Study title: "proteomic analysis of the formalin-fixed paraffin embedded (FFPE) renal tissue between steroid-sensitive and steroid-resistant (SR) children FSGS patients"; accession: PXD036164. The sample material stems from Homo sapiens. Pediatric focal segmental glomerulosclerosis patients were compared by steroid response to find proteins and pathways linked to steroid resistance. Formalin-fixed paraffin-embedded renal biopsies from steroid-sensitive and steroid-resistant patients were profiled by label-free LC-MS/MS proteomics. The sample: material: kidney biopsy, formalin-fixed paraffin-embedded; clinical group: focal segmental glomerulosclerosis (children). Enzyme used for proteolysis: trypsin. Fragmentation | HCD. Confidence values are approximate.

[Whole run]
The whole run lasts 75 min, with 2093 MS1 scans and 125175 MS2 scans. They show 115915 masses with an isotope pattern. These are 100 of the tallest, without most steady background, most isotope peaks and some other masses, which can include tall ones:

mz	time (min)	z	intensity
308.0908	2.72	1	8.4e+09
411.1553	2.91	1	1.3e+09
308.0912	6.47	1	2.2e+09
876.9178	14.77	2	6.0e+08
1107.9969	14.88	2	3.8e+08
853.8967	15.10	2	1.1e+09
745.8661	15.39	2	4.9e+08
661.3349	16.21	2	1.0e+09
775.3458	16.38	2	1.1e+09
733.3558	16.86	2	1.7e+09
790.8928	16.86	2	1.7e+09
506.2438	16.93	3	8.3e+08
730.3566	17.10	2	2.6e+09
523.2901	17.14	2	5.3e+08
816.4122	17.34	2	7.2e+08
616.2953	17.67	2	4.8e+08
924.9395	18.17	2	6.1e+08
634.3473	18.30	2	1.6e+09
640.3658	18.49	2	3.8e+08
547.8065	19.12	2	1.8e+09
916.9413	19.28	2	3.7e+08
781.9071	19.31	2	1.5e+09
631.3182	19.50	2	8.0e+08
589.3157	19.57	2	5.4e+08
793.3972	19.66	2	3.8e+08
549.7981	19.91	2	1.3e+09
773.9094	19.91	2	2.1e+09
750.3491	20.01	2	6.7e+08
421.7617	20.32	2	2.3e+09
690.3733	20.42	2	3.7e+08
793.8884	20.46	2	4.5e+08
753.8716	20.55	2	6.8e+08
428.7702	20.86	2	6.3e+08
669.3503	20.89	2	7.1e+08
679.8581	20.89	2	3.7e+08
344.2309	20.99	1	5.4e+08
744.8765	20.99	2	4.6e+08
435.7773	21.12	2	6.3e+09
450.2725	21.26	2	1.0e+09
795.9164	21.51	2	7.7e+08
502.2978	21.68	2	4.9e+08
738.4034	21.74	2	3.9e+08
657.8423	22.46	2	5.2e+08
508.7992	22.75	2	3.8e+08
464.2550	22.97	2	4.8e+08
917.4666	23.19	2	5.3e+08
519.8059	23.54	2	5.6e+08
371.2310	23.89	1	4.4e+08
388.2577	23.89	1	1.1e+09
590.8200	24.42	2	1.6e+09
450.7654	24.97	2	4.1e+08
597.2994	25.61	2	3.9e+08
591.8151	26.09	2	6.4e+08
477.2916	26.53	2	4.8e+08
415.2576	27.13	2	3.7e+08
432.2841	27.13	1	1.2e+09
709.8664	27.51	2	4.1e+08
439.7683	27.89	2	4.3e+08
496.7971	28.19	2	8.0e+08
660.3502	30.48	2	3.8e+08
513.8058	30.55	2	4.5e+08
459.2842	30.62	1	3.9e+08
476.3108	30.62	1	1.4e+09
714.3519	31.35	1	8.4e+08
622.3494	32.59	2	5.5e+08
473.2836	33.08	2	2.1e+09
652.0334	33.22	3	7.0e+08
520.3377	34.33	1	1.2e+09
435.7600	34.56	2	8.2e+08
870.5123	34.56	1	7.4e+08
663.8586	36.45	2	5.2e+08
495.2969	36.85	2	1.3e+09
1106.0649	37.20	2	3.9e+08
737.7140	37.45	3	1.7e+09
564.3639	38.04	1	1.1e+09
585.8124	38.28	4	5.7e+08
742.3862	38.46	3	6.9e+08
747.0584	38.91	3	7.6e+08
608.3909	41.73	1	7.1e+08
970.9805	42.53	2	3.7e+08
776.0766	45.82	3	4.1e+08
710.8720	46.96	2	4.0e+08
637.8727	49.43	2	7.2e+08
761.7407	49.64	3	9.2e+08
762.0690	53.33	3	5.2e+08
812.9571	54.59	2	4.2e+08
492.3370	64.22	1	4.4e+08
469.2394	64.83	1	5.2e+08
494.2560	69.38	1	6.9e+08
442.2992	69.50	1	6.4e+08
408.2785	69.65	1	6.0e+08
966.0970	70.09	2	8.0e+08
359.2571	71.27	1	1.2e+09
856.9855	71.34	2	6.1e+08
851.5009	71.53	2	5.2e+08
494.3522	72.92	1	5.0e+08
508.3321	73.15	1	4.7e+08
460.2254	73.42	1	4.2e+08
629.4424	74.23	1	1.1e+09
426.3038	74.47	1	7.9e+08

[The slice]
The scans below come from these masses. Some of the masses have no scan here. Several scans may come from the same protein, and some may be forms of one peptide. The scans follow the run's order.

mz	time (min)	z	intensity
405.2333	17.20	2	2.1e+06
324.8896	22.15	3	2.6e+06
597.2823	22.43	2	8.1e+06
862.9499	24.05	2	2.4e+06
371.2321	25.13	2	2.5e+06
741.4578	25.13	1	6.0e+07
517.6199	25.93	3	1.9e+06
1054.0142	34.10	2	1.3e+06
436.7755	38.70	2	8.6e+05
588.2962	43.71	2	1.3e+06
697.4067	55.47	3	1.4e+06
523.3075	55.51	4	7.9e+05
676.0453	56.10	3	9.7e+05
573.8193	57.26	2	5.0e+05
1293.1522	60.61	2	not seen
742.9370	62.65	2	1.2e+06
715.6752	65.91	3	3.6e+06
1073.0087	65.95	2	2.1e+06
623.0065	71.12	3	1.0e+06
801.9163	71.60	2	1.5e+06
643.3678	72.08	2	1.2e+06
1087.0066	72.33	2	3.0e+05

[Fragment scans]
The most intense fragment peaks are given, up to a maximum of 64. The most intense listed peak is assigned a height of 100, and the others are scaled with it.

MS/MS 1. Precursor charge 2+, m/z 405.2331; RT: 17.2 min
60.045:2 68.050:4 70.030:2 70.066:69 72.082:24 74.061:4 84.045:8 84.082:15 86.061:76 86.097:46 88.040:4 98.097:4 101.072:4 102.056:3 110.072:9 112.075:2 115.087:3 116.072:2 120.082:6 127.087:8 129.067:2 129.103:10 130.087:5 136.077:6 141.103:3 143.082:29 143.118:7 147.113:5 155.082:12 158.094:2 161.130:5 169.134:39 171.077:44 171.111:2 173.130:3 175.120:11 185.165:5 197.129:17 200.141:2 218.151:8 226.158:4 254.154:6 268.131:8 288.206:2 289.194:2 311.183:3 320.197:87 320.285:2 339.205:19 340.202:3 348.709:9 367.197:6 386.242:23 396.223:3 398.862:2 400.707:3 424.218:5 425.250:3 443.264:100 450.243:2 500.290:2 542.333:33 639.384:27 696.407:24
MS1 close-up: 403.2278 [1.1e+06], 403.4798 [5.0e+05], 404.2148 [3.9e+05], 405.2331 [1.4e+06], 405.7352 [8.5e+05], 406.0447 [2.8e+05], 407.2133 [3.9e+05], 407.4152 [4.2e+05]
Fragment assignments: 147.113 y1 +K | 424.218 y3 +NY | 386.242 b4 | 500.290 b5 +N | 129.103 y1-H2O | 130.087 y1-NH3 | 60.045 a1 | 173.130 a2 | 396.223 precursor-H2O++ | 84.082 immonium K-NH3 | 86.097 immonium L/I | 136.077 immonium Y
Peptide: SLGKNYK - low, 40%

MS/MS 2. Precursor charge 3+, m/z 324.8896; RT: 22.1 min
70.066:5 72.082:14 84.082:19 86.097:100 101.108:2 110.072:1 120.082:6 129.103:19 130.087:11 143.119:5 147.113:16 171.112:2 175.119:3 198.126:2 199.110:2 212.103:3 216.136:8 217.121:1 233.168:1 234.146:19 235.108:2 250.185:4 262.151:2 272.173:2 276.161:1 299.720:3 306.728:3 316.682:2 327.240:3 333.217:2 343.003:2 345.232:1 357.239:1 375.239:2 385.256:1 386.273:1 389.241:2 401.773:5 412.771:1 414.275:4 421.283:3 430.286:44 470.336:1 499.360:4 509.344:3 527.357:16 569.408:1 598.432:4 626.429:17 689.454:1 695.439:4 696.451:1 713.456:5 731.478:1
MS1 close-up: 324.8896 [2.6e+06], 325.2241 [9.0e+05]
Fragment assignments: 147.113 y1 +K | 234.146 y2 +S | 333.217 y3 +V | 689.454 y6 +K[+28.0313]SL | 345.232 y6++ | 401.773 y7++ +L | 430.286 y8++ +G | 171.112 b2 +LG | 527.357 b5 +LK[+28.0313]S | 129.103 y1-H2O | 130.087 y1-NH3 | 216.136 y2-H2O | 217.121 y2-NH3 | 421.283 y8-H2O++ | 509.344 b5-H2O | 143.119 a2 | 499.360 a5 | 327.240 GLK[+28.0313] internal | 414.275 GLK[+28.0313]S internal | 470.336 LK[+28.0313]SL internal | 72.082 immonium V | 84.082 immonium K-NH3 | 86.097 immonium L/I | 101.108 immonium K
Peptide: LGLK[+28.0313]SLVSK - low, 55%; alternatively LGIK[+28.0313]SLVSK - very low, 30%
Mass alone cannot separate the I and L versions.

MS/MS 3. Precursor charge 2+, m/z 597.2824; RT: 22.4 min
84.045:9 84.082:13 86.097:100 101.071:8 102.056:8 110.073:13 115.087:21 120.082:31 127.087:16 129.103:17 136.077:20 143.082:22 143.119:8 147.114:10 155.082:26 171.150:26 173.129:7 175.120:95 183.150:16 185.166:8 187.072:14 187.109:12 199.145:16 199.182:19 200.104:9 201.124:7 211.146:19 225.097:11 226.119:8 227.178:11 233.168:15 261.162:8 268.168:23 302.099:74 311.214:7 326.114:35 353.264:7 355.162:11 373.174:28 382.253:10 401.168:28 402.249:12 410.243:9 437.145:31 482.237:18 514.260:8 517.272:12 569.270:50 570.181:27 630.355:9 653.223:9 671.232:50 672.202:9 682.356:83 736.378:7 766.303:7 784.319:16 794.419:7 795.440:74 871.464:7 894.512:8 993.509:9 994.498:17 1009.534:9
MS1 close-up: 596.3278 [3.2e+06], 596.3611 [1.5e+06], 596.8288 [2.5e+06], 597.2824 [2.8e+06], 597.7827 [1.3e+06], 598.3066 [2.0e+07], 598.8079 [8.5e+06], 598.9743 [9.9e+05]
Fragment assignments: 175.120 y1 +R | 326.114 y2 +C[+47.9847] | 570.181 y4 +DE | 671.232 y5 +T | 784.319 y6 +L | 143.082 b2 +AA | 200.104 b3 +G | 410.243 b5 +PL | 437.145 y3-H2O | 653.223 y5-H2O | 766.303 y6-H2O | 115.087 a2 | 226.119 AGP internal | 268.168 GPL internal | 84.045 immonium E-H2O | 86.097 immonium L/I | 102.056 immonium E
Peptide: AAGPLLTDEC[+47.9847]R - fairly high, 90%

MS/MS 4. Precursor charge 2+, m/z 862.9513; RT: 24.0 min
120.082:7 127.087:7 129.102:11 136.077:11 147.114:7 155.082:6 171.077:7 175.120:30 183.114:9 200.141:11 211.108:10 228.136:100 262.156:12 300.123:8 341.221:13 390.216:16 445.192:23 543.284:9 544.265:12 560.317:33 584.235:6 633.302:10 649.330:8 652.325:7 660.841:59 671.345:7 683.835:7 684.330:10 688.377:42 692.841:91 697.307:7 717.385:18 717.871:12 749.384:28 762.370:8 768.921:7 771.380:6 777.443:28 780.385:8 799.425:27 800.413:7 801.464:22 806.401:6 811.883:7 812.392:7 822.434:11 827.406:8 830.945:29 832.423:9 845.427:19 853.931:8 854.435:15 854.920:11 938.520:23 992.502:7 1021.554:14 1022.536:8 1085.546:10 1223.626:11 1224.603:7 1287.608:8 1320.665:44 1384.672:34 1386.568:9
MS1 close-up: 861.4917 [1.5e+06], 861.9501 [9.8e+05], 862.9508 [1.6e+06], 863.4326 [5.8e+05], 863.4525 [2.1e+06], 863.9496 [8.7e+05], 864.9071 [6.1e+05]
Fragment assignments: 175.120 y1 +R | 262.156 y2 +S | 390.216 y3 +Q | 560.317 y5 +GL | 688.377 y6 +Q | 801.464 y7 +I | 938.520 y8 +H | 1085.546 y9 +M[+15.9949] | 543.284 y9++ | 1287.608 y11 +SD | 1384.672 y12 +P | 692.841 y12++ | 749.384 y13++ +L | 806.401 y14++ +N | 228.136 b2 +LN | 341.221 b3 +L | 671.345 y6-NH3 | 1021.554 y9-CH4SO | 1223.626 y11-CH4SO | 660.841 y12-CH4SO++ | 683.835 y12-H2O++ | 684.330 y12-NH3++ | 717.385 y13-CH4SO++ | 211.108 b2-NH3 | 200.141 a2 | 830.945 precursor-CH4SO++ | 853.931 precursor-H2O++ | 854.435 precursor-NH3++ | 300.123 PSD internal
Peptide: LNLPSDM[+15.9949]HIQGLQSR - high, 99%

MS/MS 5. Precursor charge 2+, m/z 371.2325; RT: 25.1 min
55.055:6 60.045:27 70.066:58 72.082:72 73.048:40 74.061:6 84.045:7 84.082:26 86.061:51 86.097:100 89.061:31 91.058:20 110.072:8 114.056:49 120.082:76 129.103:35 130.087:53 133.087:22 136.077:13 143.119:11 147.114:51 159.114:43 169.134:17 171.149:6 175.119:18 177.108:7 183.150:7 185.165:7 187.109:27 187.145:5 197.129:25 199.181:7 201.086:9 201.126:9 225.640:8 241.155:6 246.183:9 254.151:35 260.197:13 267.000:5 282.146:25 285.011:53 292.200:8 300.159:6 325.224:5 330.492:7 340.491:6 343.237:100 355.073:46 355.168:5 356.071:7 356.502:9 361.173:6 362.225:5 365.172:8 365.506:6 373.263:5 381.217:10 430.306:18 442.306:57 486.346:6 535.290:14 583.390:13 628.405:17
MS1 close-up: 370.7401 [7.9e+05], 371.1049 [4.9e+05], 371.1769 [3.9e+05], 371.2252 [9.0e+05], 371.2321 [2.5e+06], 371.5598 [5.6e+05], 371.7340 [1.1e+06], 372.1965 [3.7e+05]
Fragment assignments: 147.114 y1 +K | 246.183 y2 +V | 343.237 y3 +P | 442.306 y4 +V | 628.405 y6 +SV | 114.056 b1 +[+42.0106]-A | 201.086 b2 +S | 300.159 b3 +V | 129.103 y1-H2O | 130.087 y1-NH3 | 325.224 y3-H2O | 282.146 b3-H2O | 381.217 b4-H2O | 86.061 a1 | 362.225 precursor-H2O++ | 60.045 immonium S | 70.066 immonium P | 72.082 immonium V | 84.082 immonium K-NH3
Peptide: [+42.0106]-ASVVPVK - high, 99%

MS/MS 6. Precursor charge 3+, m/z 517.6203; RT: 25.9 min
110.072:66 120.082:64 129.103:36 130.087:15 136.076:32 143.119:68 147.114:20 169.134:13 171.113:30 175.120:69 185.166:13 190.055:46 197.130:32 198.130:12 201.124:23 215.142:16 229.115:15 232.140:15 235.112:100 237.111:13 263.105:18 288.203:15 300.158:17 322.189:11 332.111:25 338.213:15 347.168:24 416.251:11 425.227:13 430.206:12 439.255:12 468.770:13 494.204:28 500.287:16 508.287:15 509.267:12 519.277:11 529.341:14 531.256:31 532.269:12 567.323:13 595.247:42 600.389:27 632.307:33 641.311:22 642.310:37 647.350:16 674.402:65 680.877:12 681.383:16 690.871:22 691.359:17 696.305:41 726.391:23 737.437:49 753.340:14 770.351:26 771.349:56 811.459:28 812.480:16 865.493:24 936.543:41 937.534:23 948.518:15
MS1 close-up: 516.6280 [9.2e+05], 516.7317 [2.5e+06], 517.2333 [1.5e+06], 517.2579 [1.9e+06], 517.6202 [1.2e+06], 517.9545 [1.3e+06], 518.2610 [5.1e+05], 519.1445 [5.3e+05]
Fragment assignments: 175.120 y1 +R | 288.203 y2 +L | 529.341 y4 +LQ | 600.389 y5 +A | 737.437 y6 +H | 865.493 y7 +Q | 936.543 y8 +A | 468.770 y8++ | 647.350 y11++ +DEI | 690.871 y12++ +S | 726.391 y13++ +A | 171.113 b2 +VA | 632.307 b12++ | 143.119 a2 | 322.189 HAL internal | 332.111 SDE internal | 110.072 immonium H
Peptide: VASDEIAQHALQLR - high, 99%

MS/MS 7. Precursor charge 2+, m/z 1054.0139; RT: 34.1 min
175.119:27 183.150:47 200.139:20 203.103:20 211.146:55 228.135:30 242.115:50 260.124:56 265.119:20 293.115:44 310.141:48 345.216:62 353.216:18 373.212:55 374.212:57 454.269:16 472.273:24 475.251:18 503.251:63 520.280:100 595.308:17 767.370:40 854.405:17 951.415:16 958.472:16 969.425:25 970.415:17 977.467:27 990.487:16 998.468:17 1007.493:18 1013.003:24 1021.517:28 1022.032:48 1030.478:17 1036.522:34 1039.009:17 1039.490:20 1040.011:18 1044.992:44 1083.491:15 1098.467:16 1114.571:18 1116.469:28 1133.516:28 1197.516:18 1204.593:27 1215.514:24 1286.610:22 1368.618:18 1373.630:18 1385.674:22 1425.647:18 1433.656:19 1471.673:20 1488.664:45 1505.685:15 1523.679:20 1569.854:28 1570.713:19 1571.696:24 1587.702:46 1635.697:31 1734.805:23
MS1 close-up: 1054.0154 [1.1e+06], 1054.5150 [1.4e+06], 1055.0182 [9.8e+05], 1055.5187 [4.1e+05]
Fragment assignments: 1133.516 y10 | 1204.593 y11 +A | 1433.656 y13 +TQ | 228.135 b2 +NI | 200.139 a2 | 1044.992 precursor-H2O++
Peptide: NIADLM[+15.9949]TQAGVEELESENK - very low, 25%; alternatively PTKEKEEEDMELTAMLGR - very low, 25%
Different peptides fit this precursor.

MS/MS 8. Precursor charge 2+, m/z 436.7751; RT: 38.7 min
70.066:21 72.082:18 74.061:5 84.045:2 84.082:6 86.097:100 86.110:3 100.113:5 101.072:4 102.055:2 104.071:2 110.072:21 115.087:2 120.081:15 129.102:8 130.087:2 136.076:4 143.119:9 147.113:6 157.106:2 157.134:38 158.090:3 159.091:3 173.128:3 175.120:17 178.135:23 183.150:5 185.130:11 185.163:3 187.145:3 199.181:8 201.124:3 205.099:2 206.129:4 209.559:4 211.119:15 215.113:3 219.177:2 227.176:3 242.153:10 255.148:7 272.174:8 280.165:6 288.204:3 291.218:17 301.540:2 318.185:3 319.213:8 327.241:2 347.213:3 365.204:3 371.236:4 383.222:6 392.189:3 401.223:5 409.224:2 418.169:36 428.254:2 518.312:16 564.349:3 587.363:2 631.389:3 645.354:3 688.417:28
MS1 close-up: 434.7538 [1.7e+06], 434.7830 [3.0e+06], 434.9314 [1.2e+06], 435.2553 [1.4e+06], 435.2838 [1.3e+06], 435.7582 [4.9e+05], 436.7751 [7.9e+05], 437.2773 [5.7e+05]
Fragment assignments: 175.120 y1 +R | 272.174 y2 +P | 518.312 y4 +FV | 631.389 y5 +L | 688.417 y6 +G | 185.130 b2 +AL | 242.153 b3 +G | 158.090 y1-NH3 | 255.148 y2-NH3 | 157.134 a2 | 318.185 GLF internal | 70.066 immonium P | 72.082 immonium V | 86.097 immonium L/I | 120.081 immonium F
Peptide: ALGLFVPR - high, 99%

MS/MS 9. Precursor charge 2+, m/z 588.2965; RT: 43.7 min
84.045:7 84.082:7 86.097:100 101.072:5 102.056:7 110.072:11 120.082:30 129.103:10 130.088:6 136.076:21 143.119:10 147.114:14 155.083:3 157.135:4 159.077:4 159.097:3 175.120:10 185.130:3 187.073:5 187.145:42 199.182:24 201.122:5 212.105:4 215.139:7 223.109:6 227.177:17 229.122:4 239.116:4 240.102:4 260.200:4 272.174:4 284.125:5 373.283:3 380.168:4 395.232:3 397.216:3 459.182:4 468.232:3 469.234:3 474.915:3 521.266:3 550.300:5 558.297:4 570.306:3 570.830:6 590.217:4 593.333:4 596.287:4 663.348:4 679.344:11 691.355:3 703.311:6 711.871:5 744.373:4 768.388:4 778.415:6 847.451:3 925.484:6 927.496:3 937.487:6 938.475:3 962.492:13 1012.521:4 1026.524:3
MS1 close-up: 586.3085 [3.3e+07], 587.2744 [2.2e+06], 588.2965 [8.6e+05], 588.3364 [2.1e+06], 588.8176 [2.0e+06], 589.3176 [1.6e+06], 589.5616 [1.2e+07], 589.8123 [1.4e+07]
Fragment assignments: 175.120 y1 +R | 550.300 y4 +FVE | 679.344 y5 +E | 778.415 y6 +V | 925.484 y7 +F | 1012.521 y8 +S | 223.109 a2 | 84.045 immonium E-H2O | 102.056 immonium E | 120.082 immonium F | 136.076 immonium Y
Peptide: YSFVEFVER - high, 99%

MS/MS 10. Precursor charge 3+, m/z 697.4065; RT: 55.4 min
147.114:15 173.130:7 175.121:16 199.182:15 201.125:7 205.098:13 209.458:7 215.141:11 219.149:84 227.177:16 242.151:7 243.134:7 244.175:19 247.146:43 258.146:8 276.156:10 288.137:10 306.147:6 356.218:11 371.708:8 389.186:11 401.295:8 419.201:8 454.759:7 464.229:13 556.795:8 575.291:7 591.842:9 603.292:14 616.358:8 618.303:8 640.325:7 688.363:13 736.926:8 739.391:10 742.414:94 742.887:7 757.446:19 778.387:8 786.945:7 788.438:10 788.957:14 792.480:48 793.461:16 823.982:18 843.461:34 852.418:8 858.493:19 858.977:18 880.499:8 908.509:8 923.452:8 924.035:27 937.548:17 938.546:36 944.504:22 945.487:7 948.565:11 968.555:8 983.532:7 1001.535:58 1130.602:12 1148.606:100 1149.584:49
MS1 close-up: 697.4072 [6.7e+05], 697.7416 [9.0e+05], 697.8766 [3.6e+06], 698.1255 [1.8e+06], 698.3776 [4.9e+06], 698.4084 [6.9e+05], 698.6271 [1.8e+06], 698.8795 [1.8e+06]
Fragment assignments: 147.114 y1 +K | 276.156 y2 +E | 852.418 y8 | 923.452 y9 +A | 823.982 y16++ | 924.035 y18++ +SL | 616.358 y18+++ | 858.493 b18++ | 258.146 y2-H2O
Peptide: SGVSLAALK[+28.0313]KALAAAGYDVEK - very low, 15%; alternatively SGVSLAALKK[+28.0313]ALAAAGYDVEK - very low, 15%
These differ only in where the modification sits.

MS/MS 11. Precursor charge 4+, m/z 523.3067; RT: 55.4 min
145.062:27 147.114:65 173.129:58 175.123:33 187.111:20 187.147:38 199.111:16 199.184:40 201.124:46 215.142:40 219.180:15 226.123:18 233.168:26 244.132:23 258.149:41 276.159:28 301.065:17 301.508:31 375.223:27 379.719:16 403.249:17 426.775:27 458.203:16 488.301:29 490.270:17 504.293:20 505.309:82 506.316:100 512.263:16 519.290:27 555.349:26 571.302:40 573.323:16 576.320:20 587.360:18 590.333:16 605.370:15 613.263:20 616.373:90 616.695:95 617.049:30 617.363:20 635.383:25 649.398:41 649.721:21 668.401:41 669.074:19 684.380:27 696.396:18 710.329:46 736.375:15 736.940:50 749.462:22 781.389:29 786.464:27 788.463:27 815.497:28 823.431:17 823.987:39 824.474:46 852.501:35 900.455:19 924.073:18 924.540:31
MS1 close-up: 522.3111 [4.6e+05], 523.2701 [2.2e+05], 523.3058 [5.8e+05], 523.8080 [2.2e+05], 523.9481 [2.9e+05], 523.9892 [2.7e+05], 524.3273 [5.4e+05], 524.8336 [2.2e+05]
Fragment assignments: 147.114 y1 +K | 276.159 y2 +E | 375.223 y3 +V | 710.329 y6 +GYD | 781.389 y7 +A | 696.396 y13++ | 788.463 y15++ +AL | 823.987 y16++ +A | 587.360 y17+++ +L | 616.373 y18+++ +S | 649.398 y19+++ +V | 668.401 y20+++ +G | 145.062 b2 +SG | 244.132 b3 +V | 258.149 y2-H2O | 226.123 b3-H2O
Peptide: SGVSLAALK[+28.0313]KALAAAGYDVEK - low, 40%; alternatively SGVSLAALKK[+28.0313]ALAAAGYDVEK - low, 40%
These differ only in where the modification sits.

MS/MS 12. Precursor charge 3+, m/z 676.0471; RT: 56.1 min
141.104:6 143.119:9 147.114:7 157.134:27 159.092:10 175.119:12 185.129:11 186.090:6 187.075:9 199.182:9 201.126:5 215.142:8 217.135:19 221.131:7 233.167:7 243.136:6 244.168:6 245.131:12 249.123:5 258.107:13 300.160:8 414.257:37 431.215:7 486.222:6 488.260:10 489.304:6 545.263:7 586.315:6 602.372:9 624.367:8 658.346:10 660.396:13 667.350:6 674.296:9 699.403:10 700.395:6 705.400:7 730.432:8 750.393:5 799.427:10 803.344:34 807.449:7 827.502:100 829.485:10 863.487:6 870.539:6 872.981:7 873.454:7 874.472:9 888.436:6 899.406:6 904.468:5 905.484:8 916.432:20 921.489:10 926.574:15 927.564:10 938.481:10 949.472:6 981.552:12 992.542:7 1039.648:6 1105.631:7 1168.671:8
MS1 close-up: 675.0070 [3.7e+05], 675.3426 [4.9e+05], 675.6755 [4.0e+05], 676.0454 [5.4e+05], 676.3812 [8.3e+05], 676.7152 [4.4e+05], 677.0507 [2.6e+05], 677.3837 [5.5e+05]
Fragment assignments: 147.114 y1 +K | 489.304 y4 +K[+28.0313]EG | 730.432 y6 +QI | 827.502 y7 +P | 414.257 y7++ | 926.574 y8 +V | 1039.648 y9 +I | 1168.671 y10 +E | 799.427 y13++ +WNE | 872.981 y14++ +F | 921.489 y15++ +P | 185.129 b2 +AL | 157.134 a2 | 486.222 NEEI internal | 674.296 PFWNE internal | 803.344 PFWNEE internal | 159.092 immonium W
Peptide: ALPFWNEEIVPQIK[+28.0313]EGK - medium, 75%; alternatively ALPFWNEEIVPQIKEGK[+28.0313] - very low, 10%
These differ only in where the modification sits.

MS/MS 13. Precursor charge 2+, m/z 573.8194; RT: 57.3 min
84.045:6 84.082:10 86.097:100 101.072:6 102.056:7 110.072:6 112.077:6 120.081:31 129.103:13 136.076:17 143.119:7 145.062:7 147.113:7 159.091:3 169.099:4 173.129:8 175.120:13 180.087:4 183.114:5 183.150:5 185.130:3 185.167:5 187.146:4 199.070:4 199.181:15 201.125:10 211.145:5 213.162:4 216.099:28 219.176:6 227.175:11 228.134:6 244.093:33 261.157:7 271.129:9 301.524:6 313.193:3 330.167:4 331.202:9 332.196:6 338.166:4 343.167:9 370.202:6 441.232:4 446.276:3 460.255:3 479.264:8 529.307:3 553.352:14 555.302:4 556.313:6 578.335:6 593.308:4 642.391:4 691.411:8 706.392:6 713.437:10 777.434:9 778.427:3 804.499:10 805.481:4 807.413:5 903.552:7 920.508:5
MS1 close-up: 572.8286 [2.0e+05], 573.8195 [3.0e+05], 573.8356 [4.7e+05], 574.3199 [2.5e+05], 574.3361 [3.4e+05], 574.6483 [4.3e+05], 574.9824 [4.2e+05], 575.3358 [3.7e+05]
Fragment assignments: 175.120 y1 +R | 446.276 y4 +SAI | 593.308 y5 +M[+15.9949] | 706.392 y6 +L | 777.434 y7 +A | 271.129 b2 +[+27.9949]-EL | 370.202 b3 +V | 441.232 b4 +A | 642.391 y6-CH4SO | 713.437 y7-CH4SO | 84.045 immonium E-H2O | 86.097 immonium L/I | 102.056 immonium E
Peptide: [+27.9949]-ELVALM[+15.9949]SAIR - medium, 65%

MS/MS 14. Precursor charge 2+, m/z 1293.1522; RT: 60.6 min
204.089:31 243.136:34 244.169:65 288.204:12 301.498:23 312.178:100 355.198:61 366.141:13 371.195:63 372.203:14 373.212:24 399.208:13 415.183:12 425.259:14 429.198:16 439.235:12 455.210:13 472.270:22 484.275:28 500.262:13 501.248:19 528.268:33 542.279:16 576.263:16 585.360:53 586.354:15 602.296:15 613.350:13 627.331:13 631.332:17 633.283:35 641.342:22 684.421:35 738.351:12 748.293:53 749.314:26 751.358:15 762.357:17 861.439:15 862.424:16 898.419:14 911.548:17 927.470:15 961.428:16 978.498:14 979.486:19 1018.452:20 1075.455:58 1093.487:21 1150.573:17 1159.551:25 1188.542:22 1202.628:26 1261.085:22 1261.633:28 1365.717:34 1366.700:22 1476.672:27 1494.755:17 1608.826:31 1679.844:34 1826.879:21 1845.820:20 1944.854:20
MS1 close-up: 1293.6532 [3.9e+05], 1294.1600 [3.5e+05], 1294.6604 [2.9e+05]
Fragment assignments: 312.178 y2 +HR | 425.259 y3 +I | 576.263 y4 +C[+47.9847] | 633.283 y5 +G | 748.293 y6 +D | 961.428 y9 +GGV | 1018.452 y10 +G | 1075.455 y11 +G | 1188.542 y12 +L | 738.351 y15++ +SSL | 1845.820 y19 | 243.136 b2 +LE | 528.268 b5 +VDA | 641.342 b6 +I | 415.183 EVDA internal
Peptide: LEVDAIVNAANSSLLGGGGVDGC[+47.9847]IHR - fairly high, 90%

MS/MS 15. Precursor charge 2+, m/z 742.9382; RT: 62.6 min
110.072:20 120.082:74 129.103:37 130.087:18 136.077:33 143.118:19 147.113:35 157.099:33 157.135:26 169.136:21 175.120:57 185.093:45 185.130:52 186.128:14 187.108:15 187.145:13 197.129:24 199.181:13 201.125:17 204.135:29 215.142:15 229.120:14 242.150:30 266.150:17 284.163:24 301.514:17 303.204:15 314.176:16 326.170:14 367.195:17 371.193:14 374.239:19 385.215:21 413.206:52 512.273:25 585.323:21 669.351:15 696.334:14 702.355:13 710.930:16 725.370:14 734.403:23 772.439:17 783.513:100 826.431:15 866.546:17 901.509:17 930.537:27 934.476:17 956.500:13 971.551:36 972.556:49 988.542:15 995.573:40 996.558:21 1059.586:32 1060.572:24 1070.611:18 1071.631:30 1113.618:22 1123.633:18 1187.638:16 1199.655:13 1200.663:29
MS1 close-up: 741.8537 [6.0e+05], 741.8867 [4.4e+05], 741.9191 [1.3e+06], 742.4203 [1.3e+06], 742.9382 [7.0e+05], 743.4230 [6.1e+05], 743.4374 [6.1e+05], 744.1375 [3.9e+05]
Fragment assignments: 175.120 y1 +R | 783.513 y7 | 930.537 y8 +M[+15.9949] | 1059.586 y9 +E | 1187.638 y10 +Q | 185.130 b2 +AL | 702.355 b6 | 866.546 y8-CH4SO | 585.323 y10-H2O++ | 157.135 a2 | 710.930 precursor-CH4SO++ | 734.403 precursor-NH3++ | 371.193 LQE internal
Peptide: ALLQEM[+15.9949]PLTALLR - high, 99%
Likely interfering peptide: SPVEVAQDVLAAVGK (2+, m/z 741.92): 147.113 y1 | 185.093 b2 | 204.135 y2 | 284.163 b3 | 303.204 y3 | 374.239 y4 | 413.206 b4 | 512.273 b5 | 971.551 y10

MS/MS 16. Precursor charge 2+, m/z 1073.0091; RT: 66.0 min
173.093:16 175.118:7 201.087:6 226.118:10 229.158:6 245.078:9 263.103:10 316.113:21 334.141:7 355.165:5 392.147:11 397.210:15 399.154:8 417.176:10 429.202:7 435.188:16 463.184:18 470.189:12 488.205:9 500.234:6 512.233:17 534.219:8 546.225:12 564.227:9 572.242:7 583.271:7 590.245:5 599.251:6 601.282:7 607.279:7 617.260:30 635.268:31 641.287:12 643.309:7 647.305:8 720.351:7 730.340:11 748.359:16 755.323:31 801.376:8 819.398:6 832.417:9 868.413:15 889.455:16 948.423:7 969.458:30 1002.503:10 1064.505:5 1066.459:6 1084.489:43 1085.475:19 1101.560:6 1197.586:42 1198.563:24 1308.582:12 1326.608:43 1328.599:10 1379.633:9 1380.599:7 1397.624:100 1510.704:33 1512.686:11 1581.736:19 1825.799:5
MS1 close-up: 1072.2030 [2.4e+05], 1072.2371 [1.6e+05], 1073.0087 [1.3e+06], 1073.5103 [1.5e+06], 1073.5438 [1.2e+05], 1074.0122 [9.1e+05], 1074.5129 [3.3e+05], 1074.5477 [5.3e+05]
Fragment assignments: 397.210 y3 +SYK | 512.233 y4 +D | 641.287 y5 +E | 755.323 y6 +N | 868.413 y7 +L | 969.458 y8 +T | 1084.489 y9 +D | 1197.586 y10 +L | 1326.608 y11 +E | 1397.624 y12 +A | 1510.704 y13 +I | 1581.736 y14 +A | 1825.799 y16 +DE | 173.093 b2 +TA | 435.188 b4 +FD | 564.227 b5 +E | 635.268 b6 +A | 748.359 b7 +I | 819.398 b8 +A | 948.423 b9 +E | 1066.459 y9-H2O | 1308.582 y11-H2O | 1379.633 y12-H2O | 1380.599 y12-NH3 | 417.176 b4-H2O | 546.225 b5-H2O | 617.260 b6-H2O | 730.340 b7-H2O | 801.376 b8-H2O | 1064.505 precursor-NH3++ | 201.087 EA internal | 245.078 DE internal | 263.103 FD internal | 316.113 DEA internal | 334.141 AFD internal | 392.147 FDE internal | 429.202 DEAI internal | 463.184 AFDE internal
Peptide: TAFDEAIAELDTLNEDSYK - high, 99%

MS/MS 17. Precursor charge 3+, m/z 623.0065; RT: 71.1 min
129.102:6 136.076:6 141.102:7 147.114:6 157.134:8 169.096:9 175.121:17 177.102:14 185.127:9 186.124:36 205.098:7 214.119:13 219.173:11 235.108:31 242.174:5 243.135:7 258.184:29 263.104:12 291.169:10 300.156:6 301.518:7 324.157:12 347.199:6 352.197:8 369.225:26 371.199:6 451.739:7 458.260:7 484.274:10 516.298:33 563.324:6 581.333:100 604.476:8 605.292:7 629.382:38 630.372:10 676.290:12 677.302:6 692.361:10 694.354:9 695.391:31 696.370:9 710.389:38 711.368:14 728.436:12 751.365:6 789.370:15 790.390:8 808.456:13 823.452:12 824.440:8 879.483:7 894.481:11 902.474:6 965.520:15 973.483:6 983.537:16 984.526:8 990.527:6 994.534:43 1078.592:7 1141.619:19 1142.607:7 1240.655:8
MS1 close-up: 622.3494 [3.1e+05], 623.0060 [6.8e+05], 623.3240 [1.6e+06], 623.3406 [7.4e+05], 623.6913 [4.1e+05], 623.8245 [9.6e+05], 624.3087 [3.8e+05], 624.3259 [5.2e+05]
Fragment assignments: 147.114 y1 +K | 484.274 y4 +PE[+14.0157]P | 581.333 y5 +P | 291.169 y5++ | 823.452 y7 +LE | 894.481 y8 +A | 965.520 y9 +A | 1078.592 y10 +L | 214.119 b2 +NV | 676.290 b6 | 789.370 b7 +I | 902.474 b8 +L | 973.483 b9 +A | 129.102 y1-H2O | 563.324 y5-H2O | 692.361 y6-H2O | 186.124 a2
Peptide: NVFDEAILAALEPPE[+14.0157]PK - low, 55%; alternatively NVFDEAILAALEPPEPK[+14.0157] - very low, 5%
These differ only in where the modification sits.

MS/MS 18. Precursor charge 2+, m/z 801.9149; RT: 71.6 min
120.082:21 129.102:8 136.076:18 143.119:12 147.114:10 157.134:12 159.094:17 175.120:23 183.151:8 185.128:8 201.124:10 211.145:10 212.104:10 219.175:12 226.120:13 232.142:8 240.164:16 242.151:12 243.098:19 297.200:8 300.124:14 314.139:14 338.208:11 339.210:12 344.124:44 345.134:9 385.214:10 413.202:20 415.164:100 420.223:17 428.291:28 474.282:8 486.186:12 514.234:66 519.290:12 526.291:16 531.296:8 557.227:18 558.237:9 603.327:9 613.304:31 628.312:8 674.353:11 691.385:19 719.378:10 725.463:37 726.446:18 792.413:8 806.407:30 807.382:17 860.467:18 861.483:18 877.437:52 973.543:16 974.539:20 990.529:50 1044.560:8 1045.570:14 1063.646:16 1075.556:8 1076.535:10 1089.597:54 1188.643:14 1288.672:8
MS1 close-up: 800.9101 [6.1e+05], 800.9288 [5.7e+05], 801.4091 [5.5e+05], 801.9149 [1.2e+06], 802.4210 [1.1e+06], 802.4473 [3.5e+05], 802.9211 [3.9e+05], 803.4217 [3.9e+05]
Fragment assignments: 175.120 y1 +R | 232.142 y2 +G | 420.223 y4 +TS | 519.290 y5 +V | 691.385 y7 +TA | 806.407 y8 +D | 877.437 y9 +A | 990.529 y10 +L | 1089.597 y11 +V | 344.124 b2 +[+27.9949]-EW | 415.164 b3 +A | 514.234 b4 +V | 613.304 b5 +V | 674.353 y7-NH3 | 157.134 LA-CO internal | 185.128 LA internal | 201.124 VT internal | 159.094 immonium W
Peptide: [+27.9949]-EWAVVLADTAVTSGR - fairly high, 90%

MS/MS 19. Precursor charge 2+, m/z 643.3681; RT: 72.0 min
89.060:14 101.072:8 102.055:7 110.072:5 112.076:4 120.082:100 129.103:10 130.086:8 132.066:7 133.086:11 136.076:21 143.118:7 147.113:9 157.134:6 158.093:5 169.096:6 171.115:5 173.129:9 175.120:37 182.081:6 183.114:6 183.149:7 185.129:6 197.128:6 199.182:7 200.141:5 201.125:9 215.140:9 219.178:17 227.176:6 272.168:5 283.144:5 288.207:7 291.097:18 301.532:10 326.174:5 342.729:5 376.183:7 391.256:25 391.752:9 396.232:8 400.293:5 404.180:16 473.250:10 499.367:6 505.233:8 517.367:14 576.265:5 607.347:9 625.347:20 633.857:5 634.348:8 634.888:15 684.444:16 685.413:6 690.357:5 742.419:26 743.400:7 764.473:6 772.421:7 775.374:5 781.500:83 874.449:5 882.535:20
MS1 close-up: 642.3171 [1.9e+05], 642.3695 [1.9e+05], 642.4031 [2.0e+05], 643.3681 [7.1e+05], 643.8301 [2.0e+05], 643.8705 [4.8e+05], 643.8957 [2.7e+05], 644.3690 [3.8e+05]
Fragment assignments: 175.120 y1 +R | 684.444 y6 | 342.729 y6++ | 781.500 y7 +P | 391.256 y7++ | 882.535 y8 +T | 291.097 b2 +[+27.9949]-DF | 404.180 b3 +L | 505.233 b4 +T | 158.093 y1-NH3 | 764.473 y7-NH3 | 376.183 a3 | 634.348 precursor-H2O++ | 173.129 LS-CO internal | 183.114 LS-H2O internal | 197.128 LT-H2O internal | 199.182 LL-CO internal | 201.125 LS internal | 215.140 LT internal | 227.176 LL internal | 120.082 immonium F
Peptide: [+27.9949]-DFLTPPLLSVR - fairly high, 85%

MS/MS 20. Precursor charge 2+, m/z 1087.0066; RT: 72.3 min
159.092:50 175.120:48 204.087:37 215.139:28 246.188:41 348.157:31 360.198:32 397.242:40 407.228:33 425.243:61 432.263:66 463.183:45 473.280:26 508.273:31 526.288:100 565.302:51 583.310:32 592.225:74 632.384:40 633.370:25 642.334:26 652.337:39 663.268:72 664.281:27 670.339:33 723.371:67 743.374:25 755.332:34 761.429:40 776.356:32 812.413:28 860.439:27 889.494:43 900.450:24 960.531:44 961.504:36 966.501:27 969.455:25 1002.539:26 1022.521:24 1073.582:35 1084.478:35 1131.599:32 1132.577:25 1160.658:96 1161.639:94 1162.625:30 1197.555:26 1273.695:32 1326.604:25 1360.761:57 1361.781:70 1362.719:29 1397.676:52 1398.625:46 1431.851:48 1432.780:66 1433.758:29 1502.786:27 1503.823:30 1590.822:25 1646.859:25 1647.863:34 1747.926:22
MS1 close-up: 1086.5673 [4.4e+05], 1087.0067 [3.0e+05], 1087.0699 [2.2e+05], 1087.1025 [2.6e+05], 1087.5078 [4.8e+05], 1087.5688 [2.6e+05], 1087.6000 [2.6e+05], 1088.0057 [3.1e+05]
Against scan 16, the neutral mass is about 27.99 Da heavier. The peaks in common include scan 16's y6, y8, y9 and y11. Moved by the same mass: that scan's b4 to 463.183, b5 to 592.225, b6 to 663.268, b7 to 776.356.
Fragment assignments: 755.332 y6 | 969.455 y8 +TL | 1084.478 y9 +D | 1197.555 y10 +L | 1326.604 y11 +E | 348.157 b3 +[+27.9949]-TAF | 463.183 b4 +D | 592.225 b5 +E | 663.268 b6 +A | 776.356 b7 +I
Peptide: [+27.9949]-TAFDEAIAELDTLNEDSYK - fairly high, 90%

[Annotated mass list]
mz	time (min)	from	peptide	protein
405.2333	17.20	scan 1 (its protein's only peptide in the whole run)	SLGKNYK (only a guess)	VGLL4, if the peptide is right (rests on one peptide)
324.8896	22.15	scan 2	LGLK[+28.0313]SLVSK (I or L uncertain)	H1-4 (or a close relative)
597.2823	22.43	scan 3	AAGPLLTDEC[+47.9847]R	MACROD1
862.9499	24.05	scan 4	LNLPSDM[+15.9949]HIQGLQSR	CA12
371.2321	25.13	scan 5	[+42.0106]-ASVVPVK	ATP5MF
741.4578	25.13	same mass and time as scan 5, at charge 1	[+42.0106]-ASVVPVK	ATP5MF
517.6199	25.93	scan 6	VASDEIAQHALQLR	CLPB
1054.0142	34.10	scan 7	NIADLM[+15.9949]TQAGVEELESENK (only a guess)	HSBP1, if the peptide is right
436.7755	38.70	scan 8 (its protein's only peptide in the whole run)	ALGLFVPR	EXOC3L4 (rests on one peptide)
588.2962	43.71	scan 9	YSFVEFVER	MYO7A
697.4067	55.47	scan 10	SGVSLAALK[+28.0313]KALAAAGYDVEK (only a guess)	H1-4 (or a close relative), if the peptide is right
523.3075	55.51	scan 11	SGVSLAALK[+28.0313]KALAAAGYDVEK (site uncertain)	H1-4 (or a close relative)
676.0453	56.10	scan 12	ALPFWNEEIVPQIK[+28.0313]EGK (site uncertain)	PGAM1 (or a close relative)
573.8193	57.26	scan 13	[+27.9949]-ELVALM[+15.9949]SAIR (uncertain)	LTA4H, if the peptide is right
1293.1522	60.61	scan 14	LEVDAIVNAANSSLLGGGGVDGC[+47.9847]IHR	MACROD1
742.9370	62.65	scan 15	ALLQEM[+15.9949]PLTALLR	RO60
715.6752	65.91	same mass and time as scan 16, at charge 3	TAFDEAIAELDTLNEDSYK	YWHAQ
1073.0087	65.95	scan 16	TAFDEAIAELDTLNEDSYK	YWHAQ
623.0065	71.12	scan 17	NVFDEAILAALEPPE[+14.0157]PK (uncertain)	CDC42, if the peptide is right
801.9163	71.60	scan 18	[+27.9949]-EWAVVLADTAVTSGR	SPRYD4
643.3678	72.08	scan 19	[+27.9949]-DFLTPPLLSVR	AP2A1
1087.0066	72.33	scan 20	[+27.9949]-TAFDEAIAELDTLNEDSYK	YWHAQ

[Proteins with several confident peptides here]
- Scans 2 and 11: 2 peptides of Histone H1.4 (H1-4, P10412). These scans cover residues 55-75 and 82-90 of its 219 residues. Each could also come from a close relative. Scan 10 may belong here too.
- Scans 3 and 14: 2 peptides of ADP-ribose glycohydrolase MACROD1 (MACROD1, Q9BQ69). These scans cover residues 164-200 of its 325 residues.